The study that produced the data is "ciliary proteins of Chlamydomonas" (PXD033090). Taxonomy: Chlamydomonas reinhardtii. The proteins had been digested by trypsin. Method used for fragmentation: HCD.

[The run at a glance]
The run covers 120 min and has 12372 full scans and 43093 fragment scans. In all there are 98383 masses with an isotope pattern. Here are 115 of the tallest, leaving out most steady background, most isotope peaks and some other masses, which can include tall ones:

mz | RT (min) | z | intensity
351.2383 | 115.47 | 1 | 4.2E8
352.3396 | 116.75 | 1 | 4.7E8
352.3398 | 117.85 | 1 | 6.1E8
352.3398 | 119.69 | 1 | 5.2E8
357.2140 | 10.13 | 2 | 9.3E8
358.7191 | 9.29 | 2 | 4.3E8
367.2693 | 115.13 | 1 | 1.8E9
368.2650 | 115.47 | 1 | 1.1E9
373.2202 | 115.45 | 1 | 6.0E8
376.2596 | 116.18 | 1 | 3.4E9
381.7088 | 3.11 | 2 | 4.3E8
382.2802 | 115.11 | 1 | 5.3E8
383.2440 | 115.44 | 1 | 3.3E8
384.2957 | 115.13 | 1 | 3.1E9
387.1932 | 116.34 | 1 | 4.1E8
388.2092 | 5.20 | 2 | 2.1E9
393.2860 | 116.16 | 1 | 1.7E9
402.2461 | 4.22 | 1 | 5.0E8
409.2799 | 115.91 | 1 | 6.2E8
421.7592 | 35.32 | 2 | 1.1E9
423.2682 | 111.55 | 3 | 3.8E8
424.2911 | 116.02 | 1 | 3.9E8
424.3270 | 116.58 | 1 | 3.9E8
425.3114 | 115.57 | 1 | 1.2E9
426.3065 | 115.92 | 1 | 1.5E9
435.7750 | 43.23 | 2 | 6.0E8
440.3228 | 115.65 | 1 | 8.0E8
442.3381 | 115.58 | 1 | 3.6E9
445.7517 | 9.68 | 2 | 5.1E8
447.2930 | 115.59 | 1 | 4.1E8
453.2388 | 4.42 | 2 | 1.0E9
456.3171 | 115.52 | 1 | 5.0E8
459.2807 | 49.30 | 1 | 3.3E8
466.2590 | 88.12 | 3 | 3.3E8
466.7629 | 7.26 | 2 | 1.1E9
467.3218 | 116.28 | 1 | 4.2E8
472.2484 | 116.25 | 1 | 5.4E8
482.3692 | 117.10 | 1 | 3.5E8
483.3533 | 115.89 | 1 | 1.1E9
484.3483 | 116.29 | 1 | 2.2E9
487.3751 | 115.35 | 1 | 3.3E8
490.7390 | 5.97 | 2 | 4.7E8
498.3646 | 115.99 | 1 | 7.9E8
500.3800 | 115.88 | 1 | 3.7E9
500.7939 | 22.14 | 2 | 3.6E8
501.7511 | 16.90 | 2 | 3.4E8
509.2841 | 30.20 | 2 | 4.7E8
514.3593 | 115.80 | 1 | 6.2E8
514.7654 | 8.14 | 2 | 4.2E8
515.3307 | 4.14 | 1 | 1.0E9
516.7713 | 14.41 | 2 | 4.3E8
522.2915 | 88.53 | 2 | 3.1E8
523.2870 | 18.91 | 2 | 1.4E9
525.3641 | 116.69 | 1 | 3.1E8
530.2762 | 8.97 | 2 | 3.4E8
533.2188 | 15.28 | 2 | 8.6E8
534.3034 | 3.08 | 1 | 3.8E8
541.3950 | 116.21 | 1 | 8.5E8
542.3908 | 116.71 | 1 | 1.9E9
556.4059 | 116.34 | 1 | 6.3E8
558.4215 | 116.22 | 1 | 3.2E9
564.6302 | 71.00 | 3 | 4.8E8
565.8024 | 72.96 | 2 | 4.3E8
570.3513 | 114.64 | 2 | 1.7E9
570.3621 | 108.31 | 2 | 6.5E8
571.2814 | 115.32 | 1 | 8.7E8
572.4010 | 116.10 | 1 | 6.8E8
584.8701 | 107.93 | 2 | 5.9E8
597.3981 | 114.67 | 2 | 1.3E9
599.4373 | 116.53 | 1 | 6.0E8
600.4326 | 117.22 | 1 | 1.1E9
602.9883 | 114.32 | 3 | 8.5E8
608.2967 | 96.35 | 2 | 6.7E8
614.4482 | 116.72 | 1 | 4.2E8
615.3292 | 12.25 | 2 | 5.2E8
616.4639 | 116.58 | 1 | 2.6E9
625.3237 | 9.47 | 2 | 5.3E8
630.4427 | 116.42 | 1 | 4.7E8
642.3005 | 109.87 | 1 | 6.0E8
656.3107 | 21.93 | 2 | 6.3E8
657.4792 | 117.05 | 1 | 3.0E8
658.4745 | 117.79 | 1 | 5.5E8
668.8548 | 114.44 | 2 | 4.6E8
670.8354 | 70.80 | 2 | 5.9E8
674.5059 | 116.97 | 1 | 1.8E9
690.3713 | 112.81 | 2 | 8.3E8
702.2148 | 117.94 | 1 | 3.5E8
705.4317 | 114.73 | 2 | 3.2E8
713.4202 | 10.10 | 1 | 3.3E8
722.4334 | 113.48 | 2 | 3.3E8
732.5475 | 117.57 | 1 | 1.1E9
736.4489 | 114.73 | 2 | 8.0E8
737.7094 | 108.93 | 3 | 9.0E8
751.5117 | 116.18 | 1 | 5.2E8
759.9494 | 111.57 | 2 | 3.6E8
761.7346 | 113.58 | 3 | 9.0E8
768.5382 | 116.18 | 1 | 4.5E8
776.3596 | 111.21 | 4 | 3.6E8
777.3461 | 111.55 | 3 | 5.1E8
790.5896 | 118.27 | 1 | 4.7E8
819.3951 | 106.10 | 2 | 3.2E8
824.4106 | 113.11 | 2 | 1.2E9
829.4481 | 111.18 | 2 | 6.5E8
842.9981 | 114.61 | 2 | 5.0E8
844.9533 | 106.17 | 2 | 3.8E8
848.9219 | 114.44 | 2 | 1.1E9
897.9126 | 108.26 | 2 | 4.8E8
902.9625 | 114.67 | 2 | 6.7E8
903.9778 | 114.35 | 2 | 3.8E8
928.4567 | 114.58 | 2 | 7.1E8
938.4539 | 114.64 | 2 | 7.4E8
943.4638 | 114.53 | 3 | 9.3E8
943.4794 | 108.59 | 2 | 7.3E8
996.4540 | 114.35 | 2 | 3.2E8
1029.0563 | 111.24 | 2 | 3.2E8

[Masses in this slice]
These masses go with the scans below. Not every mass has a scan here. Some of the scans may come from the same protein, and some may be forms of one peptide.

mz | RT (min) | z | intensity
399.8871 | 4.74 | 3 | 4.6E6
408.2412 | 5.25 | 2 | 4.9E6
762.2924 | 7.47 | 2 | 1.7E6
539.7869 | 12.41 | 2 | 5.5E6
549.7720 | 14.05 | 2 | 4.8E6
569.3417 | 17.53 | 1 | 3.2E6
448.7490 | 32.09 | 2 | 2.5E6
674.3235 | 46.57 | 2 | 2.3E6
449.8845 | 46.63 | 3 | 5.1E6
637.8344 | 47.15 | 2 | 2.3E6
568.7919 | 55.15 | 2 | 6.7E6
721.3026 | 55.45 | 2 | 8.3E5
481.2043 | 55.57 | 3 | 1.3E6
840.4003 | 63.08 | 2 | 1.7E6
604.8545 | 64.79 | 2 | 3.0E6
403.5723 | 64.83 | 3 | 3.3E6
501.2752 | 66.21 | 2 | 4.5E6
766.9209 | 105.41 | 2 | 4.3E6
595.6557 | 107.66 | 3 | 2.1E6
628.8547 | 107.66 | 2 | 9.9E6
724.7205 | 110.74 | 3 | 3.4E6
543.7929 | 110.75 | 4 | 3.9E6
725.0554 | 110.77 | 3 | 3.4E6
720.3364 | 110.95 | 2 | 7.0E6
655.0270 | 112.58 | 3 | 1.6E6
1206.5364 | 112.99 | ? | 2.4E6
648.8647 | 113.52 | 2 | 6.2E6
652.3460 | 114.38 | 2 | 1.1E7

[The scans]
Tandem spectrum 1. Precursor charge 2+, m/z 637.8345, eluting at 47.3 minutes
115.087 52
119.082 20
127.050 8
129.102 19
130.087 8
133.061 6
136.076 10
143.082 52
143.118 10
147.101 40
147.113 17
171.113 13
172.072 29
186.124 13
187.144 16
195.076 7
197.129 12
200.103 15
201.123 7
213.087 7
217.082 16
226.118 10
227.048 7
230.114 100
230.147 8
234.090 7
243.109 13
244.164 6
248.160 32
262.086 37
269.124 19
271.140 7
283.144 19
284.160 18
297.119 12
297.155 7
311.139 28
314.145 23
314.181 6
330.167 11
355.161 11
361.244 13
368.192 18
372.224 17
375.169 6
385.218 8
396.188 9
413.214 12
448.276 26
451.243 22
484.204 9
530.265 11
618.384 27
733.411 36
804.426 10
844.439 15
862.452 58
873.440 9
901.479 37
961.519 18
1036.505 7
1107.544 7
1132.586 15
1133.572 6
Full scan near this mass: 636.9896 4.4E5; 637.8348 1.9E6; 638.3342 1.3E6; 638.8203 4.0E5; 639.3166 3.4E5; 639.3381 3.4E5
Peptide: AAGNVEDGLSITK
Confidence in the match: 0.99
Assignments:
a2+ 115.09
y1-H2O+ 129.10
y1-NH3+ 130.09
b2+ 143.08
y1+ 147.11
b3+ 200.10
y2-H2O+ 230.15
internal-AGN 243.11
y2+ 248.16
internal-GNV 271.14
b4-NH3+ 297.12
b4+ 314.15
y3+ 361.24
a5+ 385.22
b5-NH3+ 396.19
b5+ 413.21
y4+ 448.28
y6+ 618.38
y7+ 733.41
y8-H2O+ 844.44
y8+ 862.45
y9+ 961.52
y11+ 1132.59

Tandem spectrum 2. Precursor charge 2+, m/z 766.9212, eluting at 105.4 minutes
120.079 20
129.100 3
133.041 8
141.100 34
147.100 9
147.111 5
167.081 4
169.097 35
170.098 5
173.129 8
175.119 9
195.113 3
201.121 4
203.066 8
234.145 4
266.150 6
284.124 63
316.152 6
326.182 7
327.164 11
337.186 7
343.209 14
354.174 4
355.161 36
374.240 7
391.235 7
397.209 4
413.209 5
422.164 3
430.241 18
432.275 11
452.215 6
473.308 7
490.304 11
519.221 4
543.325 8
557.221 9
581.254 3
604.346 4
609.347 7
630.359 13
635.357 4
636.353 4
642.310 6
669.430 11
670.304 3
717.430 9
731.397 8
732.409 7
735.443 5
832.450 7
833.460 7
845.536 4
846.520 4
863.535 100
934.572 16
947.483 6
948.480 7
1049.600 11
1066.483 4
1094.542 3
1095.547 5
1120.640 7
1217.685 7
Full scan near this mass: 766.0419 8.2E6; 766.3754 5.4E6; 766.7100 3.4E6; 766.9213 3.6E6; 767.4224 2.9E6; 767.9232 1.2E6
Peptide: SDLPADAPPPVVNIK
Confidence in the match: 0.99
Assignments:
y1+ 147.11
b2+ 203.07
internal-APP 266.15
internal-PAD 284.12
b3+ 316.15
internal-PADA 355.16
y3+ 374.24
internal-PPPV 391.24
internal-DLPA 397.21
y8++ 432.28
internal-PADAP 452.22
y4+ 473.31
internal-PPPVV 490.30
b6-H2O+ 581.25
internal-PPPVVN 604.35
y12++ 609.35
a7+ 642.31
y6+ 669.43
b7+ 670.30
y8+ 863.54
y9+ 934.57
y10+ 1049.60
y11+ 1120.64
y12+ 1217.69

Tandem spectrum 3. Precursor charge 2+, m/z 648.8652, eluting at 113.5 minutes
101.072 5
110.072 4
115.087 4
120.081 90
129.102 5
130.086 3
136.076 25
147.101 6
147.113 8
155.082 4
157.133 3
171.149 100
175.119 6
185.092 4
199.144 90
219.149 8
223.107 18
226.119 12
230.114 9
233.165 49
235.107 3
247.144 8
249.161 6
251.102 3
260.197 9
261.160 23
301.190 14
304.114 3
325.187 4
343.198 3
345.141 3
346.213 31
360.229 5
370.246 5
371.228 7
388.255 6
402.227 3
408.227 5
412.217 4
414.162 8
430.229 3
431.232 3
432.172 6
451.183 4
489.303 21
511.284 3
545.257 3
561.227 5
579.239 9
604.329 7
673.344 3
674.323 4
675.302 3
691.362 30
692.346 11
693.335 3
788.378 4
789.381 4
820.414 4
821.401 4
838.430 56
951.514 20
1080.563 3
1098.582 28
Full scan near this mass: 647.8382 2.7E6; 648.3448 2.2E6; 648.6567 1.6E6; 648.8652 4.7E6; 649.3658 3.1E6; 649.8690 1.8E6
Peptide: VVFLFSDTQIK
Confidence in the match: 0.99
Assignments:
immonium Q 101.07
immonium F 120.08
y1-H2O+ 129.10
y1-NH3+ 130.09
y1+ 147.11
a2+ 171.15
b2+ 199.14
internal-VF-CO 219.15
internal-TQ 230.11
internal-FL-CO 233.17
internal-FS 235.11
internal-VF 247.14
y2+ 260.20
internal-FL 261.16
internal-SDT 304.11
internal-TQI-H2O 325.19
internal-TQI 343.20
internal-DTQ 345.14
b3+ 346.21
internal-VFL 360.23
y3-H2O+ 370.25
y3-NH3+ 371.23
y3+ 388.26
internal-FLF 408.23
internal-SDTQ 432.17
internal-FSDT 451.18
y4+ 489.30
y5+ 604.33
y6+ 691.36
y7-H2O+ 820.41
y7-NH3+ 821.40
y7+ 838.43
y8+ 951.51
y9-H2O+ 1080.56
y9+ 1098.58

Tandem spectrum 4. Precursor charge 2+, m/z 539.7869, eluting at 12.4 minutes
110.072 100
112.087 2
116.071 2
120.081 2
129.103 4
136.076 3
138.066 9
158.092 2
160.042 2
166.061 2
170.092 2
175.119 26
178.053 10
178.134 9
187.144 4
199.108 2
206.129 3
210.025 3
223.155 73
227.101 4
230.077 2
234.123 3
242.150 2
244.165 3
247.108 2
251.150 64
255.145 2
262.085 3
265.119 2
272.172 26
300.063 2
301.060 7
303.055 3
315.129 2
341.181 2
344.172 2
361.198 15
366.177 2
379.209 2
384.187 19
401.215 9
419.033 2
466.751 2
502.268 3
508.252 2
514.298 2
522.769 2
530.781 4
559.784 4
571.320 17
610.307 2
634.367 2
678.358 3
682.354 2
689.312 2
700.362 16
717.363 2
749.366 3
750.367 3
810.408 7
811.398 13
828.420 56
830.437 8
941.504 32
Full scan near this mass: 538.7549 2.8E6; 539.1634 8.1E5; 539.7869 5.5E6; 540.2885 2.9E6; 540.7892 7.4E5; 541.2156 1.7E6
Peptide: HLQEGLPER
Confidence in the match: 0.99
Assignments:
immonium H 110.07
immonium R-NH3 112.09
y1-NH3+ 158.09
y1+ 175.12
internal-PE-CO 199.11
a2+ 223.16
internal-PE 227.10
internal-LQ 242.15
b2+ 251.15
internal-QEG 315.13
b3-H2O+ 361.20
b3+ 379.21
y3-NH3+ 384.19
y3+ 401.22
b4+ 508.25
y4+ 514.30
prec-H2O++ 530.78
y5+ 571.32
b6+ 678.36
y6-H2O+ 682.35
y6+ 700.36
y7-H2O+ 810.41
y7-NH3+ 811.40
y7+ 828.42
y8+ 941.50

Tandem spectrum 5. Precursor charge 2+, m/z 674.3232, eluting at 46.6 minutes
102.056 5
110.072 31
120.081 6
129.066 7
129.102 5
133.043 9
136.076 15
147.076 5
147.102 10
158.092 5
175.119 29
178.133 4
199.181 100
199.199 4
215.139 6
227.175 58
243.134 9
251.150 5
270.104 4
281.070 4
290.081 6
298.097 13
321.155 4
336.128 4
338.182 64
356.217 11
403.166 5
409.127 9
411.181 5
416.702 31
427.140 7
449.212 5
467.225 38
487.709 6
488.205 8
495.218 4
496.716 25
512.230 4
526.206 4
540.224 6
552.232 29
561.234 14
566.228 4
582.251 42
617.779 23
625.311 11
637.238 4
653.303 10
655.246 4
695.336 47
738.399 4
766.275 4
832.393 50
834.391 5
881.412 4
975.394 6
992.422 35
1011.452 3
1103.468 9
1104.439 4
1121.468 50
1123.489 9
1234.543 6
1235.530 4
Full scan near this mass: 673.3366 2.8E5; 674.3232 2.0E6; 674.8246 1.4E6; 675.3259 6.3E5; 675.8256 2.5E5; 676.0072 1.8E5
Peptide: LLEC(cam)HLDEYR
Confidence in the match: 0.99
Assignments:
immonium E 102.06
immonium H 110.07
immonium C(cam) 133.04
immonium Y 136.08
y1-NH3+ 158.09
y1+ 175.12
a2+ 199.18
internal-LE-CO 215.14
b2+ 227.18
internal-LE 243.13
internal-HL 251.15
internal-C(cam)H-CO 270.10
internal-EC(cam) 290.08
internal-C(cam)H 298.10
y2-NH3+ 321.16
y2+ 338.18
b3+ 356.22
internal-LEC(cam) 403.17
internal-EC(cam)H-H2O 409.13
internal-C(cam)HL 411.18
y6++ 416.70
internal-EC(cam)H 427.14
y3-H2O+ 449.21
y3+ 467.23
y7-H2O++ 487.71
y7-NH3++ 488.21
internal-HLDE 495.22
y7++ 496.72
internal-C(cam)HLD 526.21
internal-LEC(cam)H 540.22
y8-H2O++ 552.23
y8++ 561.23
y4+ 582.25
y9++ 617.78
a5+ 625.31
b5+ 653.30
y5+ 695.34
y6+ 832.39
b7+ 881.41
y7-NH3+ 975.39
y7+ 992.42
y8-NH3+ 1104.44
y8+ 1121.47
y9+ 1234.54

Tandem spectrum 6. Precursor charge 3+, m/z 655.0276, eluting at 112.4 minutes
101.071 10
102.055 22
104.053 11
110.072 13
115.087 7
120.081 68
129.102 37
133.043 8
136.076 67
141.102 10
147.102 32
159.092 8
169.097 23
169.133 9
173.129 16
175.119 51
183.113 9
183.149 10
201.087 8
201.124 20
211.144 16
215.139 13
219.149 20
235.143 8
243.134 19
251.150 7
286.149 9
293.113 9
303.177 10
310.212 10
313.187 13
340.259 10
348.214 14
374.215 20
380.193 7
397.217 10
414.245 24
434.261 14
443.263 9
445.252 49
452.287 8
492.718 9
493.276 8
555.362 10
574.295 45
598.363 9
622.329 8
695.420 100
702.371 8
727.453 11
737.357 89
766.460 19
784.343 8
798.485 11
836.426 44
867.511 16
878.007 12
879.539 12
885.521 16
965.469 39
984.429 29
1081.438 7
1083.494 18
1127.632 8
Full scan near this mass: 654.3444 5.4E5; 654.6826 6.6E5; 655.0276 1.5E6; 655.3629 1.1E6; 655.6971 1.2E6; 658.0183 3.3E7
Peptide: FAKPLVAASLEVYEAAQR
Confidence in the match: 0.99
Assignments:
immonium Q 101.07
immonium E 102.06
immonium F 120.08
immonium Y 136.08
internal-SL-CO 173.13
y1+ 175.12
internal-SL-H2O 183.11
internal-PL-CO 183.15
internal-EA 201.09
internal-SL 201.12
internal-PL 211.14
internal-LE-CO 215.14
internal-LE 243.13
y2-NH3+ 286.15
internal-YE 293.11
y2+ 303.18
internal-PLV 310.21
y3+ 374.22
b9-H2O++ 434.26
b9++ 443.26
y4+ 445.25
internal-PLVAA 452.29
y5+ 574.30
b7+ 727.45
y6+ 737.36
b8+ 798.49
y7+ 836.43
b9-H2O+ 867.51
b9+ 885.52
y8+ 965.47

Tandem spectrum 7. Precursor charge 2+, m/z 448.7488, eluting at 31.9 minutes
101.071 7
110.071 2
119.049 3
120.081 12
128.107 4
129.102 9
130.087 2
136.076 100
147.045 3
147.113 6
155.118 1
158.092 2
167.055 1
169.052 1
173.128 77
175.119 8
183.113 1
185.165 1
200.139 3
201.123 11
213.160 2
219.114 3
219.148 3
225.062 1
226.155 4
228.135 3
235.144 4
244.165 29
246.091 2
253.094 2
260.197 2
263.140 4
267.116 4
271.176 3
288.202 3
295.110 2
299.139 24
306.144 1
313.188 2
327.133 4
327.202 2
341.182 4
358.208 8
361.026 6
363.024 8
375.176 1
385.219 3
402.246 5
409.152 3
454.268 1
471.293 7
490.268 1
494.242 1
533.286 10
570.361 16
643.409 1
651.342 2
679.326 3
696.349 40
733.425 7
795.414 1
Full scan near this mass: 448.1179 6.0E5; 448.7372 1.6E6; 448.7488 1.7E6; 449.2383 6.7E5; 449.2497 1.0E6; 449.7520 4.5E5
Peptide: YYVLNPK
Confidence in the match: 0.99
Assignments:
y1-H2O+ 129.10
y1-NH3+ 130.09
immonium Y 136.08
y1+ 147.11
internal-VL-CO 185.17
internal-LN-CO 200.14
internal-VL 213.16
y2-H2O+ 226.16
internal-LN 228.14
internal-YV-CO 235.14
y2+ 244.17
internal-YV 263.14
a2+ 299.14
b2+ 327.13
internal-VLN 327.20
y3-NH3+ 341.18
y3+ 358.21
y4-NH3+ 454.27
y4+ 471.29
internal-YVLN 490.27
y5+ 570.36
y6+ 733.43
Probable second peptide in the scan: TVYMNIR, 2+, precursor 448.74. Ions: y1+ 175.12, b2+ 201.12, y2+ 288.20, y3+ 402.25, y4+ 533.29, y5+ 696.35, y6+ 795.41

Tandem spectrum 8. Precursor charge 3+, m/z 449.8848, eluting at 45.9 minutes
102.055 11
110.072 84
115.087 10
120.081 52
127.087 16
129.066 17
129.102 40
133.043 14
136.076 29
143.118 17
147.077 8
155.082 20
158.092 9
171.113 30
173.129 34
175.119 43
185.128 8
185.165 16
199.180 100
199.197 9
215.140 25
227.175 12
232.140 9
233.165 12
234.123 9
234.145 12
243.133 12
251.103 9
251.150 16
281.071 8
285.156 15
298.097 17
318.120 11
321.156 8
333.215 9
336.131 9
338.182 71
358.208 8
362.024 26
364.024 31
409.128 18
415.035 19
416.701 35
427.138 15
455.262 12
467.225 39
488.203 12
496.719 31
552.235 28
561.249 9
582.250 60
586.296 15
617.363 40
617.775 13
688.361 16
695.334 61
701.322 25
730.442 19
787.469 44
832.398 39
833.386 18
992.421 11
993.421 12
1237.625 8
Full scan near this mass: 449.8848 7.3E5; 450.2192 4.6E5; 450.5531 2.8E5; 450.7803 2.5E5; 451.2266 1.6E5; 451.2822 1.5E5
Same neutral mass as scan 5, in a different charge state. Recurring here: that scan's y3+, y4+, y5+, y6+, y6++, y7+, y7++ and y9++.
Peptide: LLEC(cam)HLDEYR
Confidence in the match: 0.99
Assignments:
immonium E 102.06
immonium H 110.07
immonium C(cam) 133.04
immonium Y 136.08
y1-NH3+ 158.09
y1+ 175.12
a2+ 199.18
internal-LE-CO 215.14
b2+ 227.18
internal-LE 243.13
internal-HL 251.15
internal-C(cam)H 298.10
y2-NH3+ 321.16
y2+ 338.18
internal-EC(cam)H-H2O 409.13
y6++ 416.70
internal-EC(cam)H 427.14
y3+ 467.23
y7-NH3++ 488.20
y7++ 496.72
y8-H2O++ 552.24
y4+ 582.25
y9++ 617.78
y5+ 695.33
y6+ 832.40
y7+ 992.42
y7+ iso1 993.42

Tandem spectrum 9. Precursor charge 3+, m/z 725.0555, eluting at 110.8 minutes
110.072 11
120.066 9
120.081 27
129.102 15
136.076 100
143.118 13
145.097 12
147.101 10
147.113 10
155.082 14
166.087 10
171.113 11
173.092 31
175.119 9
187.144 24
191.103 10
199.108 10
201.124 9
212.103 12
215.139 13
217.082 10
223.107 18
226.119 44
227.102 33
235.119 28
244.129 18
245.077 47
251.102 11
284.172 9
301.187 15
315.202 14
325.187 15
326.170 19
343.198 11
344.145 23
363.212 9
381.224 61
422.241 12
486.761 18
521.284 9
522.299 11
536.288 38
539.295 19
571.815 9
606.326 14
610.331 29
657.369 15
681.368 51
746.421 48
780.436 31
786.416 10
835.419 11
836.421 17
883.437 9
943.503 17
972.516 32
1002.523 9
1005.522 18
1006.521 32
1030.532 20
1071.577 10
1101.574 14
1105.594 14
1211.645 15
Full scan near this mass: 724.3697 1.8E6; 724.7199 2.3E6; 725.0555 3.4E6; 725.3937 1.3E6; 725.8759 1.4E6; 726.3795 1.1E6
Peptide: LLGHDPLPEVASYVAAGTPHK selected as M+1
Confidence in the match: 0.99
Assignments:
immonium H 110.07
y1-H2O+ 129.10
immonium Y 136.08
internal-LG-CO 143.12
y1+ 147.11
internal-LG 171.11
internal-TP 199.11
internal-SY-CO 223.11
internal-PE 227.10
internal-PH 235.12
internal-SY 251.10
y2+ 284.17
internal-DPL 326.17
y3-H2O+ 363.21
y3+ 381.22
b8++ 422.24
b9++ 486.76
y5-H2O+ 521.28
b5+ 536.29
y5+ 539.30
b11++ 571.82
b12-H2O++ 606.33
y6+ 610.33
y7+ 681.37
b7+ 746.42
y8+ 780.44
y9+ 943.50
b9+ 972.52
y10+ 1030.53
b10+ 1071.58
y11+ 1101.57
b12-H2O+ 1211.65

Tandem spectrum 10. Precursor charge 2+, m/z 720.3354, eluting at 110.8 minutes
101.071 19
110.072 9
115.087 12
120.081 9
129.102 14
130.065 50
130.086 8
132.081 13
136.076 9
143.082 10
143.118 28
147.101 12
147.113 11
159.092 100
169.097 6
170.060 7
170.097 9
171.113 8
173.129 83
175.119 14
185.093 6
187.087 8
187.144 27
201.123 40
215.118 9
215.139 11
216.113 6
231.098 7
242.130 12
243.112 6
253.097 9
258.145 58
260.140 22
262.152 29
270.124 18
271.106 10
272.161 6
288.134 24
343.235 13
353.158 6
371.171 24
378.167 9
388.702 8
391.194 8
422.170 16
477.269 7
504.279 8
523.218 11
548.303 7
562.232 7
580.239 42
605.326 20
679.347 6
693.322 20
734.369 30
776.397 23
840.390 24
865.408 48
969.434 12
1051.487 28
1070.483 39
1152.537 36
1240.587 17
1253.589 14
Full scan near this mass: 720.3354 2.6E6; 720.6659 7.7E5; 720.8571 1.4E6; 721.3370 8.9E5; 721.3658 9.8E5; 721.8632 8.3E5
Peptide: WTTWMETIESR
Confidence in the match: 0.99
Assignments:
immonium W 159.09
y1+ 175.12
a2+ 260.14
y2+ 262.15
b2-H2O+ 270.12
b2+ 288.13
b3-H2O+ 371.17
y3+ 391.19
y4+ 504.28
y5+ 605.33
y6+ 734.37
y7+ 865.41
y8+ 1051.49
y9+ 1152.54
y10+ 1253.59

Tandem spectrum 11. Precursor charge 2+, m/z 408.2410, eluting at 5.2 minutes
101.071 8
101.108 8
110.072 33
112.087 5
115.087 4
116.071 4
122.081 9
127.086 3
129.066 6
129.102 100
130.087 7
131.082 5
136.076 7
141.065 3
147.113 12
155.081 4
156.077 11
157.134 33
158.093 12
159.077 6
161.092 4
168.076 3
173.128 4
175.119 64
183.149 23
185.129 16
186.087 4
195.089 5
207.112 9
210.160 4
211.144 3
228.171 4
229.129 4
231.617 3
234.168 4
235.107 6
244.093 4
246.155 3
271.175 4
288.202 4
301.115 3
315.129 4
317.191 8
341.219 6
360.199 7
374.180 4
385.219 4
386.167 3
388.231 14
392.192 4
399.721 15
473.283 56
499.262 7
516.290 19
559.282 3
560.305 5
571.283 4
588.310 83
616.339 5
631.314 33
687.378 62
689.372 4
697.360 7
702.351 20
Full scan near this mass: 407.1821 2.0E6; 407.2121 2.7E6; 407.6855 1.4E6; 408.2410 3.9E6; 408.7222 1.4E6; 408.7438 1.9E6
Peptide: KVDANLR
Confidence in the match: 0.98
Assignments:
a1+ 101.11
immonium R-NH3 112.09
y1-NH3+ 158.09
y1+ 175.12
b2-H2O+ 210.16
b2-NH3+ 211.14
b2+ 228.17
y2-NH3+ 271.18
y2+ 288.20
internal-DAN 301.12
y3-NH3+ 385.22
y4+ 473.28
y5-NH3+ 571.28
y5+ 588.31
y6+ 687.38

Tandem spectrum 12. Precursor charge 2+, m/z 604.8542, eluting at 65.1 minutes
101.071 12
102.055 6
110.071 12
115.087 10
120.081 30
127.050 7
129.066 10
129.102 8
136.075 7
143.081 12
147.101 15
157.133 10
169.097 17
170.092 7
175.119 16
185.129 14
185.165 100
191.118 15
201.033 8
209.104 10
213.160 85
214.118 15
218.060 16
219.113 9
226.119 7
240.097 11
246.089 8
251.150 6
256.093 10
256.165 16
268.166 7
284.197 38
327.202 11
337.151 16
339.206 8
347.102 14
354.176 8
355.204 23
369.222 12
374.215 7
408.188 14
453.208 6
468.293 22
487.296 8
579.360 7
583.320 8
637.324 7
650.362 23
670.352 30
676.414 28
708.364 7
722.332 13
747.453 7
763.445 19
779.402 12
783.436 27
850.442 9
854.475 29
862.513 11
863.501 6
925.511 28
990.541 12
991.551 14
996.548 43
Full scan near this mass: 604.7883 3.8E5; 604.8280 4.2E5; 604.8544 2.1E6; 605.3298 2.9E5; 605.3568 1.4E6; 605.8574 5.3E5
Peptide: VLAAALSDLHAK
Confidence in the match: 0.99
Assignments:
immonium H 110.07
internal-AA-CO 115.09
y1-H2O+ 129.10
internal-AA 143.08
internal-LA-CO 157.13
internal-LA 185.13
a2+ 185.17
internal-HA 209.10
b2+ 213.16
internal-AAA 214.12
internal-LH 251.15
internal-LAA 256.17
b3+ 284.20
internal-LAAA 327.20
internal-SDLH 453.21
y4+ 468.29
y5+ 583.32
y6+ 670.35
y7+ 783.44
y8+ 854.48
y9+ 925.51
b10+ 991.55
y10+ 996.55
Probable second peptide in the scan: GC(cam)EVLYIAQR, 2+, precursor 604.81. Ions: y1+ 175.12, b2+ 218.06, b3+ 347.10, y3+ 374.22, y4+ 487.30, y5+ 650.36, y6+ 763.45, y7+ 862.51

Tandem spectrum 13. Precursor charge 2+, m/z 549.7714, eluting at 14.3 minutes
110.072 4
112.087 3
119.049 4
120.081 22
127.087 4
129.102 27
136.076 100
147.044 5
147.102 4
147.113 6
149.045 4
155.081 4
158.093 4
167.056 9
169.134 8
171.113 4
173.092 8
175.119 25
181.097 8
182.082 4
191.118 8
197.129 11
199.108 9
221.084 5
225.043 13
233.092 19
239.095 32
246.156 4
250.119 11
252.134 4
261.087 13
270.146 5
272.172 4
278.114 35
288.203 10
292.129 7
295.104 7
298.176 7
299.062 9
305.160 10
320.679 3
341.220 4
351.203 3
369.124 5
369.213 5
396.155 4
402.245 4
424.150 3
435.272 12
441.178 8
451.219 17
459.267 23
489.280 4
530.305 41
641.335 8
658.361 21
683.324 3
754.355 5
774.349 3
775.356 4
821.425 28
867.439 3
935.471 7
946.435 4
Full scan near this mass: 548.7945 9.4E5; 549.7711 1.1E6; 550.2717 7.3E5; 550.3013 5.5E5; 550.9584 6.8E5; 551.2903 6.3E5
Peptide: YNYQAGGVAR
Confidence in the match: 0.99
Assignments:
immonium R-NH3 112.09
immonium Y 136.08
y1-NH3+ 158.09
internal-VA 171.11
y1+ 175.12
y2+ 246.16
a2+ 250.12
b2-NH3+ 261.09
b2+ 278.11
internal-YQ 292.13
y4+ 402.25
b3-NH3+ 424.15
b3+ 441.18
y5+ 459.27
y6+ 530.31
y7-NH3+ 641.34
y7+ 658.36
y8+ 821.43
y9+ 935.47

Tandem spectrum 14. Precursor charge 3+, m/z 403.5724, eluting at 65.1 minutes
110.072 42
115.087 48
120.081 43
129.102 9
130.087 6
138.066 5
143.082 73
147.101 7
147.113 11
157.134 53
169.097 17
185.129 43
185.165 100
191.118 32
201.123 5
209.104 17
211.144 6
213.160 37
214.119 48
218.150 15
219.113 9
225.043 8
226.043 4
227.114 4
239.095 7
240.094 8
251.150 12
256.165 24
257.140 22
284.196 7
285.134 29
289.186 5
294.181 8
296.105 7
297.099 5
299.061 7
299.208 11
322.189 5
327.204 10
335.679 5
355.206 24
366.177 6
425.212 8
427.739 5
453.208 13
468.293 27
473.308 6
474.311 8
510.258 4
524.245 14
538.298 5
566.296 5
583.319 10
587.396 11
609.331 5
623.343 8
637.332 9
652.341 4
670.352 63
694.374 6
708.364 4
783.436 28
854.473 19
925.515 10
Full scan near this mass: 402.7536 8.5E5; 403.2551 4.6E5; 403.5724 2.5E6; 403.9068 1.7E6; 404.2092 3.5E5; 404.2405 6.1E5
Same neutral mass as scan 12, in a different charge state and at about the same time. Shared peaks include that scan's b2+, b3+, y4+, y5+, y6+, y7+, y8+ and y9+.
Peptide: VLAAALSDLHAK
Confidence in the match: 0.99
Assignments:
immonium H 110.07
y1-H2O+ 129.10
y1-NH3+ 130.09
y1+ 147.11
a2+ 185.17
y2-NH3+ 201.12
b2+ 213.16
internal-AAA 214.12
y2+ 218.15
internal-LAA 256.17
b3+ 284.20
internal-LHA 322.19
internal-LAAA 327.20
y6++ 335.68
y3+ 355.21
internal-DLH 366.18
y8++ 427.74
internal-SDLH 453.21
y4+ 468.29
y5-NH3+ 566.30
y5+ 583.32
y6-H2O+ 652.34
y6+ 670.35
y7+ 783.44
y8+ 854.47
y9+ 925.52

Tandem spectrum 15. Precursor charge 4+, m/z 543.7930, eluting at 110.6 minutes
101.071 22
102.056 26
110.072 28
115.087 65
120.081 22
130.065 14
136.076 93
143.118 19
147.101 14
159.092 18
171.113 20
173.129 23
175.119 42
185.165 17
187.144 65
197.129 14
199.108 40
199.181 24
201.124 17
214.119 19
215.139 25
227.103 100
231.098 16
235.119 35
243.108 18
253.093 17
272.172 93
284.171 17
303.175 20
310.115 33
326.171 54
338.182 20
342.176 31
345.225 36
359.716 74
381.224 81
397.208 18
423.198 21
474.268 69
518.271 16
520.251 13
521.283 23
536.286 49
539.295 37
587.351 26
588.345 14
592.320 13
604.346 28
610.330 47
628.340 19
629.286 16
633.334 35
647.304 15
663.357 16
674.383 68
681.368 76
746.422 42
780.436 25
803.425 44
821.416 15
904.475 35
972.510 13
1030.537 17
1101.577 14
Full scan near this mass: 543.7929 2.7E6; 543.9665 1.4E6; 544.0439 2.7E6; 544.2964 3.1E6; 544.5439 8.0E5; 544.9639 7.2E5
Peptide: LLGHDPLPEVASYVAAGTPHK
Confidence in the match: 0.99
Assignments:
immonium E 102.06
immonium H 110.07
immonium Y 136.08
a2+ 199.18
y2+ 284.17
internal-GHD 310.12
internal-DPL 326.17
y3+ 381.22
internal-PEVA 397.21
internal-LGHD 423.20
b5-H2O+ 518.27
y5-H2O+ 521.28
b5+ 536.29
y5+ 539.30
y6-H2O+ 592.32
y6+ 610.33
b6+ 633.33
internal-PEVASY 647.30
y7-H2O+ 663.36
y7+ 681.37
b7+ 746.42
y8+ 780.44
b9+ 972.51
y10+ 1030.54
y11+ 1101.58

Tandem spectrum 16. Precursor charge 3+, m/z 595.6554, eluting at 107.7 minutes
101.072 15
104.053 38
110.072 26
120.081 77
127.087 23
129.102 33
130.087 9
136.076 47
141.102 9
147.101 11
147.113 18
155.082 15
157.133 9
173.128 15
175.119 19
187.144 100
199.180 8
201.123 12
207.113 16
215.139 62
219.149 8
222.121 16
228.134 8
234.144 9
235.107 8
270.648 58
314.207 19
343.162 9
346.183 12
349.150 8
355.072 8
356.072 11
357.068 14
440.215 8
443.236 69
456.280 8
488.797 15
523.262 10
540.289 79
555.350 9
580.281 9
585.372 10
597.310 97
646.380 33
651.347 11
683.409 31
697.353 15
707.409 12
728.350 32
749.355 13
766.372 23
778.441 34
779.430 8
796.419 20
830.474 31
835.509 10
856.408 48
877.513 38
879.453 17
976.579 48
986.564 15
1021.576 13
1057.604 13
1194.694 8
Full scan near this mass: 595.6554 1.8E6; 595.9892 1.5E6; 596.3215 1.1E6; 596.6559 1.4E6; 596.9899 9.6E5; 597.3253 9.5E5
Peptide: KLVDVQFVGAMGPPGGGR
Confidence in the match: 0.99
Assignments:
immonium Q 101.07
immonium M 104.05
immonium F 120.08
internal-GP-CO 127.09
internal-GP 155.08
y1+ 175.12
y5++ 222.12
internal-VQ 228.13
y6++ 270.65
internal-DVQ 343.16
y4+ 346.18
y5+ 443.24
b4+ 456.28
y6-NH3+ 523.26
y6+ 540.29
b5+ 555.35
y7-NH3+ 580.28
y7+ 597.31
b6+ 683.41
y8+ 728.35
b7+ 830.47
y10+ 856.41
b9+ 986.56
b10+ 1057.60

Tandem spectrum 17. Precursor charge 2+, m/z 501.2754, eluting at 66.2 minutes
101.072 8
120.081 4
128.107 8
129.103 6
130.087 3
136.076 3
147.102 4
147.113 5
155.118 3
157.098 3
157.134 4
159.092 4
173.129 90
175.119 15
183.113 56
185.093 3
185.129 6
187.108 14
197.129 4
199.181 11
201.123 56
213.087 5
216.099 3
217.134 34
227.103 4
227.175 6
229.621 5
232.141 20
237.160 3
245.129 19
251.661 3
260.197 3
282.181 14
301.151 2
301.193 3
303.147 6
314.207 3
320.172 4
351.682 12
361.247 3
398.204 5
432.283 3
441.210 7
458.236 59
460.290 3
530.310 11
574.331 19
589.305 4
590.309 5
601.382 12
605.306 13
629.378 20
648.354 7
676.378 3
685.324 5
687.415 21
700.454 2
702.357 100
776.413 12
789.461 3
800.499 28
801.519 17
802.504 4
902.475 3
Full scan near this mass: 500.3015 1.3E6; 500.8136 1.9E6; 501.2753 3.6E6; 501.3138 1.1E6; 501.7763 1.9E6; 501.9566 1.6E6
Peptide: VTVPFPEGR
Confidence in the match: 0.99
Assignments:
immonium F 120.08
a2+ 173.13
y1+ 175.12
b2-H2O+ 183.11
internal-VP 197.13
b2+ 201.12
internal-PF-CO 217.13
internal-PE 227.10
y4++ 229.62
y2+ 232.14
internal-PF 245.13
b3-H2O+ 282.18
y6++ 351.68
y4-NH3+ 441.21
y4+ 458.24
y5+ 605.31
y6-NH3+ 685.32
y6+ 702.36
y8+ 902.48
Probable second peptide in the scan: TVILNTLAR, 2+, precursor 500.81. Ions: b3+ 314.21, y4+ 460.29, y5+ 574.33, y6+ 687.42, y7+ 800.50

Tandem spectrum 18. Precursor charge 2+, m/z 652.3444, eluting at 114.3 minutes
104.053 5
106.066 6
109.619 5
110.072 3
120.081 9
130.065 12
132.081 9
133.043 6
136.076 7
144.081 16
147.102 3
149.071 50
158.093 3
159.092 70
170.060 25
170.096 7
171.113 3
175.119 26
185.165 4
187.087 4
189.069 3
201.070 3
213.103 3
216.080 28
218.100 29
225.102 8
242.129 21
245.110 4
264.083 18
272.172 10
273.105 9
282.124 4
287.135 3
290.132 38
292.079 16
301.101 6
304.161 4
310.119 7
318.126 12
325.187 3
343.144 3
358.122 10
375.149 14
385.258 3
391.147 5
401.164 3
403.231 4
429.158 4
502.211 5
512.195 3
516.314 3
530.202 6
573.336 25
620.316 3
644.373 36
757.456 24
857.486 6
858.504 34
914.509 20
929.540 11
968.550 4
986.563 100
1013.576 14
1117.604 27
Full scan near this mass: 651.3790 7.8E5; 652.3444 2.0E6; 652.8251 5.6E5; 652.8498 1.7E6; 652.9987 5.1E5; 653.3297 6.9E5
Peptide: WMGATLAGLVER
Confidence in the match: 0.99
Assignments:
immonium M 104.05
y1-NH3+ 158.09
immonium W 159.09
internal-GL 171.11
y1+ 175.12
internal-MG 189.07
y2-NH3+ 287.14
a2+ 290.13
y2+ 304.16
b2+ 318.13
b3+ 375.15
y3+ 403.23
y4+ 516.31
y5+ 573.34
y6+ 644.37
y7+ 757.46
y8+ 858.50
y9+ 929.54
y10-H2O+ 968.55
y10+ 986.56
y11+ 1117.60

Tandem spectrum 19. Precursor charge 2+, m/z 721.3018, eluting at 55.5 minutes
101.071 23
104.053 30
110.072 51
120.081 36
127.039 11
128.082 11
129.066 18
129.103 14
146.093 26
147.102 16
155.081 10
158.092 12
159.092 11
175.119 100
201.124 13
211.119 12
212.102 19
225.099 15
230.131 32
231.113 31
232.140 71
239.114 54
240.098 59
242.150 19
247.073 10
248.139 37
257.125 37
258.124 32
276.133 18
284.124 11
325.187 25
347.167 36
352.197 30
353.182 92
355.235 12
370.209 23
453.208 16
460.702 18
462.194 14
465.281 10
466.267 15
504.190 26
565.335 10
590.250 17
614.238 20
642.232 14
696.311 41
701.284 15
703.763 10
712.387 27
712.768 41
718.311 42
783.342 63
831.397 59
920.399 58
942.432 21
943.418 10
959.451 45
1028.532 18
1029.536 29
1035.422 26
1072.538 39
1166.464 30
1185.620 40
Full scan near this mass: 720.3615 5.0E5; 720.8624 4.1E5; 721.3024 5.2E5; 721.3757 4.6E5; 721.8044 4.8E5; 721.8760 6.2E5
Peptide: QFMDHSGWYDR
Confidence in the match: 0.99
Assignments:
a1+ 101.07
immonium M 104.05
immonium H 110.07
immonium F 120.08
y1-NH3+ 158.09
immonium W 159.09
y1+ 175.12
a2+ 248.14
b2-H2O+ 258.12
b2+ 276.13
y3+ 453.21
y7++ 460.70
b4-H2O+ 504.19
b5-NH3+ 642.23
y5+ 696.31
y6+ 783.34
y7+ 920.40
y8+ 1035.42
y9+ 1166.46
Probable second peptide in the scan: QQLLQLQQDDGR, 2+, precursor 721.37. Ions: y2+ 232.14, b2+ 257.13, y3+ 347.17, b3+ 370.21, y4+ 462.19, y5+ 590.25, y6+ 718.31, y7+ 831.40, y8+ 959.45, y9+ 1072.54, y10+ 1185.62

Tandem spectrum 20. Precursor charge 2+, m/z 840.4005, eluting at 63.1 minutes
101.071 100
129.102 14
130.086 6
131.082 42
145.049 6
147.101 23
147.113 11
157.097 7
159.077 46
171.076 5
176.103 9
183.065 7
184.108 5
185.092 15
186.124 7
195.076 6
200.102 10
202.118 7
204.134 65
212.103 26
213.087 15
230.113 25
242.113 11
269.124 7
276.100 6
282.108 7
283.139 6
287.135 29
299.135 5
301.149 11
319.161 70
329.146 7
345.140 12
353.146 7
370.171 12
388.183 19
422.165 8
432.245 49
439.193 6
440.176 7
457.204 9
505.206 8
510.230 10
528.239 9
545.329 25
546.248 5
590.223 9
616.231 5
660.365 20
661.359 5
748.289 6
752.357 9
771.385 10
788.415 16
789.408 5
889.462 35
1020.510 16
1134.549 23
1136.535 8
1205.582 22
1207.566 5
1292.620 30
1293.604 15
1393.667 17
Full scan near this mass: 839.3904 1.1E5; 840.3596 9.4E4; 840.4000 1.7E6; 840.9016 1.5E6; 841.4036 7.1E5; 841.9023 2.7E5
Peptide: SAQTSANMTQDIIDGK
Confidence in the match: 0.99
Assignments:
immonium Q 101.07
y1-H2O+ 129.10
y1-NH3+ 130.09
a2+ 131.08
y1+ 147.11
b2+ 159.08
y2-H2O+ 186.12
internal-AQ 200.10
internal-QT-CO 202.12
y2+ 204.13
internal-QT-H2O 212.10
internal-QT 230.11
b3-H2O+ 269.12
b3+ 287.14
y3-H2O+ 301.15
y3+ 319.16
internal-TQD 345.14
b4-H2O+ 370.17
b4+ 388.18
y4+ 432.25
b5-H2O+ 457.20
b6-H2O+ 528.24
y5+ 545.33
b6+ 546.25
y14-H2O++ 752.36
y7-NH3+ 771.39
y7+ 788.42
y8+ 889.46
y9+ 1020.51
y10+ 1134.55
y11+ 1205.58
y12+ 1292.62
y13+ 1393.67

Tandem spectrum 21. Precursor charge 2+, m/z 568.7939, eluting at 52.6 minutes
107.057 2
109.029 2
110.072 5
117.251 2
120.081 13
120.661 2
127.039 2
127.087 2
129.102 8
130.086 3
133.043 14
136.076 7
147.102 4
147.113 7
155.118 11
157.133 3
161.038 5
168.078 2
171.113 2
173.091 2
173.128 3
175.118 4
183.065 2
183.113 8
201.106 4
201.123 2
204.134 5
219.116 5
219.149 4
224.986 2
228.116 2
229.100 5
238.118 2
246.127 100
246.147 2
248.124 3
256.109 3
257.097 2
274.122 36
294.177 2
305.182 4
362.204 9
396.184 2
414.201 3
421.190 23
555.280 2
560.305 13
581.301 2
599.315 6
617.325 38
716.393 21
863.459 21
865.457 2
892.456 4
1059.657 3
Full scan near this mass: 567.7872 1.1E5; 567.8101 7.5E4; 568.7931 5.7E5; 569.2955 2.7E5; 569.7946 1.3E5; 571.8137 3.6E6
Peptide: C(cam)LFVGPTGTGK
Confidence in the match: 0.99
Assignments:
immonium F 120.08
y1-H2O+ 129.10
y1-NH3+ 130.09
a1+ 133.04
y1+ 147.11
y2+ 204.13
a2+ 246.13
b2-H2O+ 256.11
b2+ 274.12
y3+ 305.18
y4+ 362.20
internal-PTGTG 414.20
b3+ 421.19
y6+ 560.31
y7-H2O+ 599.32
y7+ 617.33
y8+ 716.39
y9+ 863.46

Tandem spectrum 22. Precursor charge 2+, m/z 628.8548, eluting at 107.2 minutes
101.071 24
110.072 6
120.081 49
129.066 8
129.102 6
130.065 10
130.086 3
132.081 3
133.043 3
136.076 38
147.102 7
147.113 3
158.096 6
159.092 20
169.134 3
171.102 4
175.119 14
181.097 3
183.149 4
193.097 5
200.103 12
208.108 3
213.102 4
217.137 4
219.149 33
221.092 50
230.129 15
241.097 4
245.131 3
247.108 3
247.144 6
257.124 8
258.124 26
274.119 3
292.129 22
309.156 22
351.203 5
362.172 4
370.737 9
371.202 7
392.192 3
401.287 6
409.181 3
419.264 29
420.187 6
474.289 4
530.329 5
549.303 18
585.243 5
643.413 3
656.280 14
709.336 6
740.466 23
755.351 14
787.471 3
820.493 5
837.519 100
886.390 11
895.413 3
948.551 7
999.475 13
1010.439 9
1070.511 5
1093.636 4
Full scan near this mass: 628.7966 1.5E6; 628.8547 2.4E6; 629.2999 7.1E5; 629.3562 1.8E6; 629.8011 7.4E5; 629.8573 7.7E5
Peptide: YGAQPPIELLR
Confidence in the match: 0.99
Assignments:
immonium Q 101.07
internal-GA 129.07
immonium Y 136.08
y1+ 175.12
a2+ 193.10
internal-AQ 200.10
b2+ 221.09
internal-GAQ 257.12
b3-H2O+ 274.12
b3+ 292.13
y6++ 370.74
a4+ 392.19
y3+ 401.29
y7++ 419.26
b4+ 420.19
y8-H2O++ 474.29
y4+ 530.33
y5+ 643.41
y6+ 740.47
y7-NH3+ 820.49
y7+ 837.52
y8-NH3+ 948.55
y10+ 1093.64
Probable second peptide in the scan: WALMVASC(cam)YR, 2+, precursor 628.80. Ions: b2+ 258.12, y4+ 585.24, y5+ 656.28, y6+ 755.35, y7+ 886.39, y8+ 999.48, y9+ 1070.51

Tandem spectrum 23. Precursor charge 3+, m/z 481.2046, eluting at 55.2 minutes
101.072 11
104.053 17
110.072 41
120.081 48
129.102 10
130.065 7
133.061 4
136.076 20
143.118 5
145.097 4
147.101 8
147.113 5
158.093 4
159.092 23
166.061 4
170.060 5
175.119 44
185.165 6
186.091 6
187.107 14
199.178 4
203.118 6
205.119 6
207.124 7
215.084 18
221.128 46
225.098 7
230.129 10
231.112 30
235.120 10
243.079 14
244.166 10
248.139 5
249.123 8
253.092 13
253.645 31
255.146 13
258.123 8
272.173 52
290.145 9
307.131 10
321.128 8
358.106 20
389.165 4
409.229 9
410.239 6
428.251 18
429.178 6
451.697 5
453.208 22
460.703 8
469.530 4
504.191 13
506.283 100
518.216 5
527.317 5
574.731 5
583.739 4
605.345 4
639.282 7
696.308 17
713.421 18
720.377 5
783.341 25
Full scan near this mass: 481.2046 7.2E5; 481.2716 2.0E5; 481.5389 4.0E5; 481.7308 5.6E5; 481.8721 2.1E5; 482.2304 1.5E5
Same neutral mass as scan 19, at another charge and at about the same time. The peaks in common include that scan's y1+, y3+, y5+, y6+ and y7++.
Peptide: QFMDHSGWYDR
Confidence in the match: 0.99
Assignments:
a1+ 101.07
immonium M 104.05
immonium H 110.07
immonium F 120.08
immonium Y 136.08
y1-NH3+ 158.09
immonium W 159.09
y1+ 175.12
a2+ 248.14
b2-H2O+ 258.12
y2+ 290.15
b5-H2O++ 321.13
b3-H2O+ 389.17
y7-H2O++ 451.70
y3+ 453.21
y7++ 460.70
b4-H2O+ 504.19
y8++ 518.22
y9-H2O++ 574.73
y9++ 583.74
y4+ 639.28
y5+ 696.31
y6+ 783.34

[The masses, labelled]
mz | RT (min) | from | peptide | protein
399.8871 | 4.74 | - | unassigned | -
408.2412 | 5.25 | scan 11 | KVDANLR | Dynein axonemal heavy chain 7 (A0A2K3E486)
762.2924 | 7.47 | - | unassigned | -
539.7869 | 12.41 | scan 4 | HLQEGLPER | Dynein axonemal heavy chain 7 (A0A2K3E486)
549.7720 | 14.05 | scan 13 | YNYQAGGVAR | Dynein axonemal heavy chain 7 (A0A2K3E486)
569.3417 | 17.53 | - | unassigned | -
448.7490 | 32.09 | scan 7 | YYVLNPK | Dynein axonemal heavy chain 7 (A0A2K3E486)
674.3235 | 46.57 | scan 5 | LLEC(cam)HLDEYR | Dynein axonemal heavy chain 7 (A0A2K3E486)
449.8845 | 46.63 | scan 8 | LLEC(cam)HLDEYR | Dynein axonemal heavy chain 7 (A0A2K3E486)
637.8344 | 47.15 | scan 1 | AAGNVEDGLSITK | Dynein axonemal heavy chain 7 (A0A2K3E486)
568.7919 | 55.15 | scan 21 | C(cam)LFVGPTGTGK | Dynein axonemal heavy chain 7 (A0A2K3E486)
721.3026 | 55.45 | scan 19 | QFMDHSGWYDR | Dynein axonemal heavy chain 7 (A0A2K3E486)
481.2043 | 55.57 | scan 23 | QFMDHSGWYDR | Dynein axonemal heavy chain 7 (A0A2K3E486)
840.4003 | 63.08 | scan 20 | SAQTSANMTQDIIDGK | Dynein axonemal heavy chain 7 (A0A2K3E486)
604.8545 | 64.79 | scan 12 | VLAAALSDLHAK | Dynein axonemal heavy chain 7 (A0A2K3E486)
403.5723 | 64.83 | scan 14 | VLAAALSDLHAK | Dynein axonemal heavy chain 7 (A0A2K3E486)
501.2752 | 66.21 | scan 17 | VTVPFPEGR | Dynein axonemal heavy chain 7 (A0A2K3E486)
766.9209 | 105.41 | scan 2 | SDLPADAPPPVVNIK | Dynein axonemal heavy chain 7 (A0A2K3E486)
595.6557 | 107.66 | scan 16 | KLVDVQFVGAMGPPGGGR | Dynein axonemal heavy chain 7 (A0A2K3E486)
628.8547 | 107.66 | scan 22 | YGAQPPIELLR | Dynein axonemal heavy chain 7 (A0A2K3E486)
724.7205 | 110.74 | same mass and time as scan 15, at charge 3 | LLGHDPLPEVASYVAAGTPHK | Dynein axonemal heavy chain 7 (A0A2K3E486)
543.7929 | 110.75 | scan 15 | LLGHDPLPEVASYVAAGTPHK | Dynein axonemal heavy chain 7 (A0A2K3E486)
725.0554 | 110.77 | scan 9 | LLGHDPLPEVASYVAAGTPHK selected as M+1 | Dynein axonemal heavy chain 7 (A0A2K3E486)
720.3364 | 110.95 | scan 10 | WTTWMETIESR | Dynein axonemal heavy chain 7 (A0A2K3E486)
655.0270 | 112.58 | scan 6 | FAKPLVAASLEVYEAAQR | Dynein axonemal heavy chain 7 (A0A2K3E486)
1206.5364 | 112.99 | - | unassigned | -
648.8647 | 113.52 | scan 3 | VVFLFSDTQIK | Dynein axonemal heavy chain 7 (A0A2K3E486)
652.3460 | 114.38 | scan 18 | WMGATLAGLVER | Dynein axonemal heavy chain 7 (A0A2K3E486)

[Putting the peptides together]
- Scans 1, 2, 3, 4, 5, 6, 7, 8, 9, 10, 11, 12, 13, 14, 15, 16, 17, 18, 19, 20, 21, 22 and 23: 19 peptides of Dynein axonemal heavy chain 7 (CHLRE_02g141606v5, A0A2K3E486). These scans cover residues 1751-1762, 1772-1778, 1949-1973, 2007-2013, 2015-2044, 2058-2068, 2103-2113, 2120-2128, 2137-2152, 2184-2205, 2212-2229, 2268-2295, 2323-2335, 2357-2368 and 2524-2534 of its 4152 residues.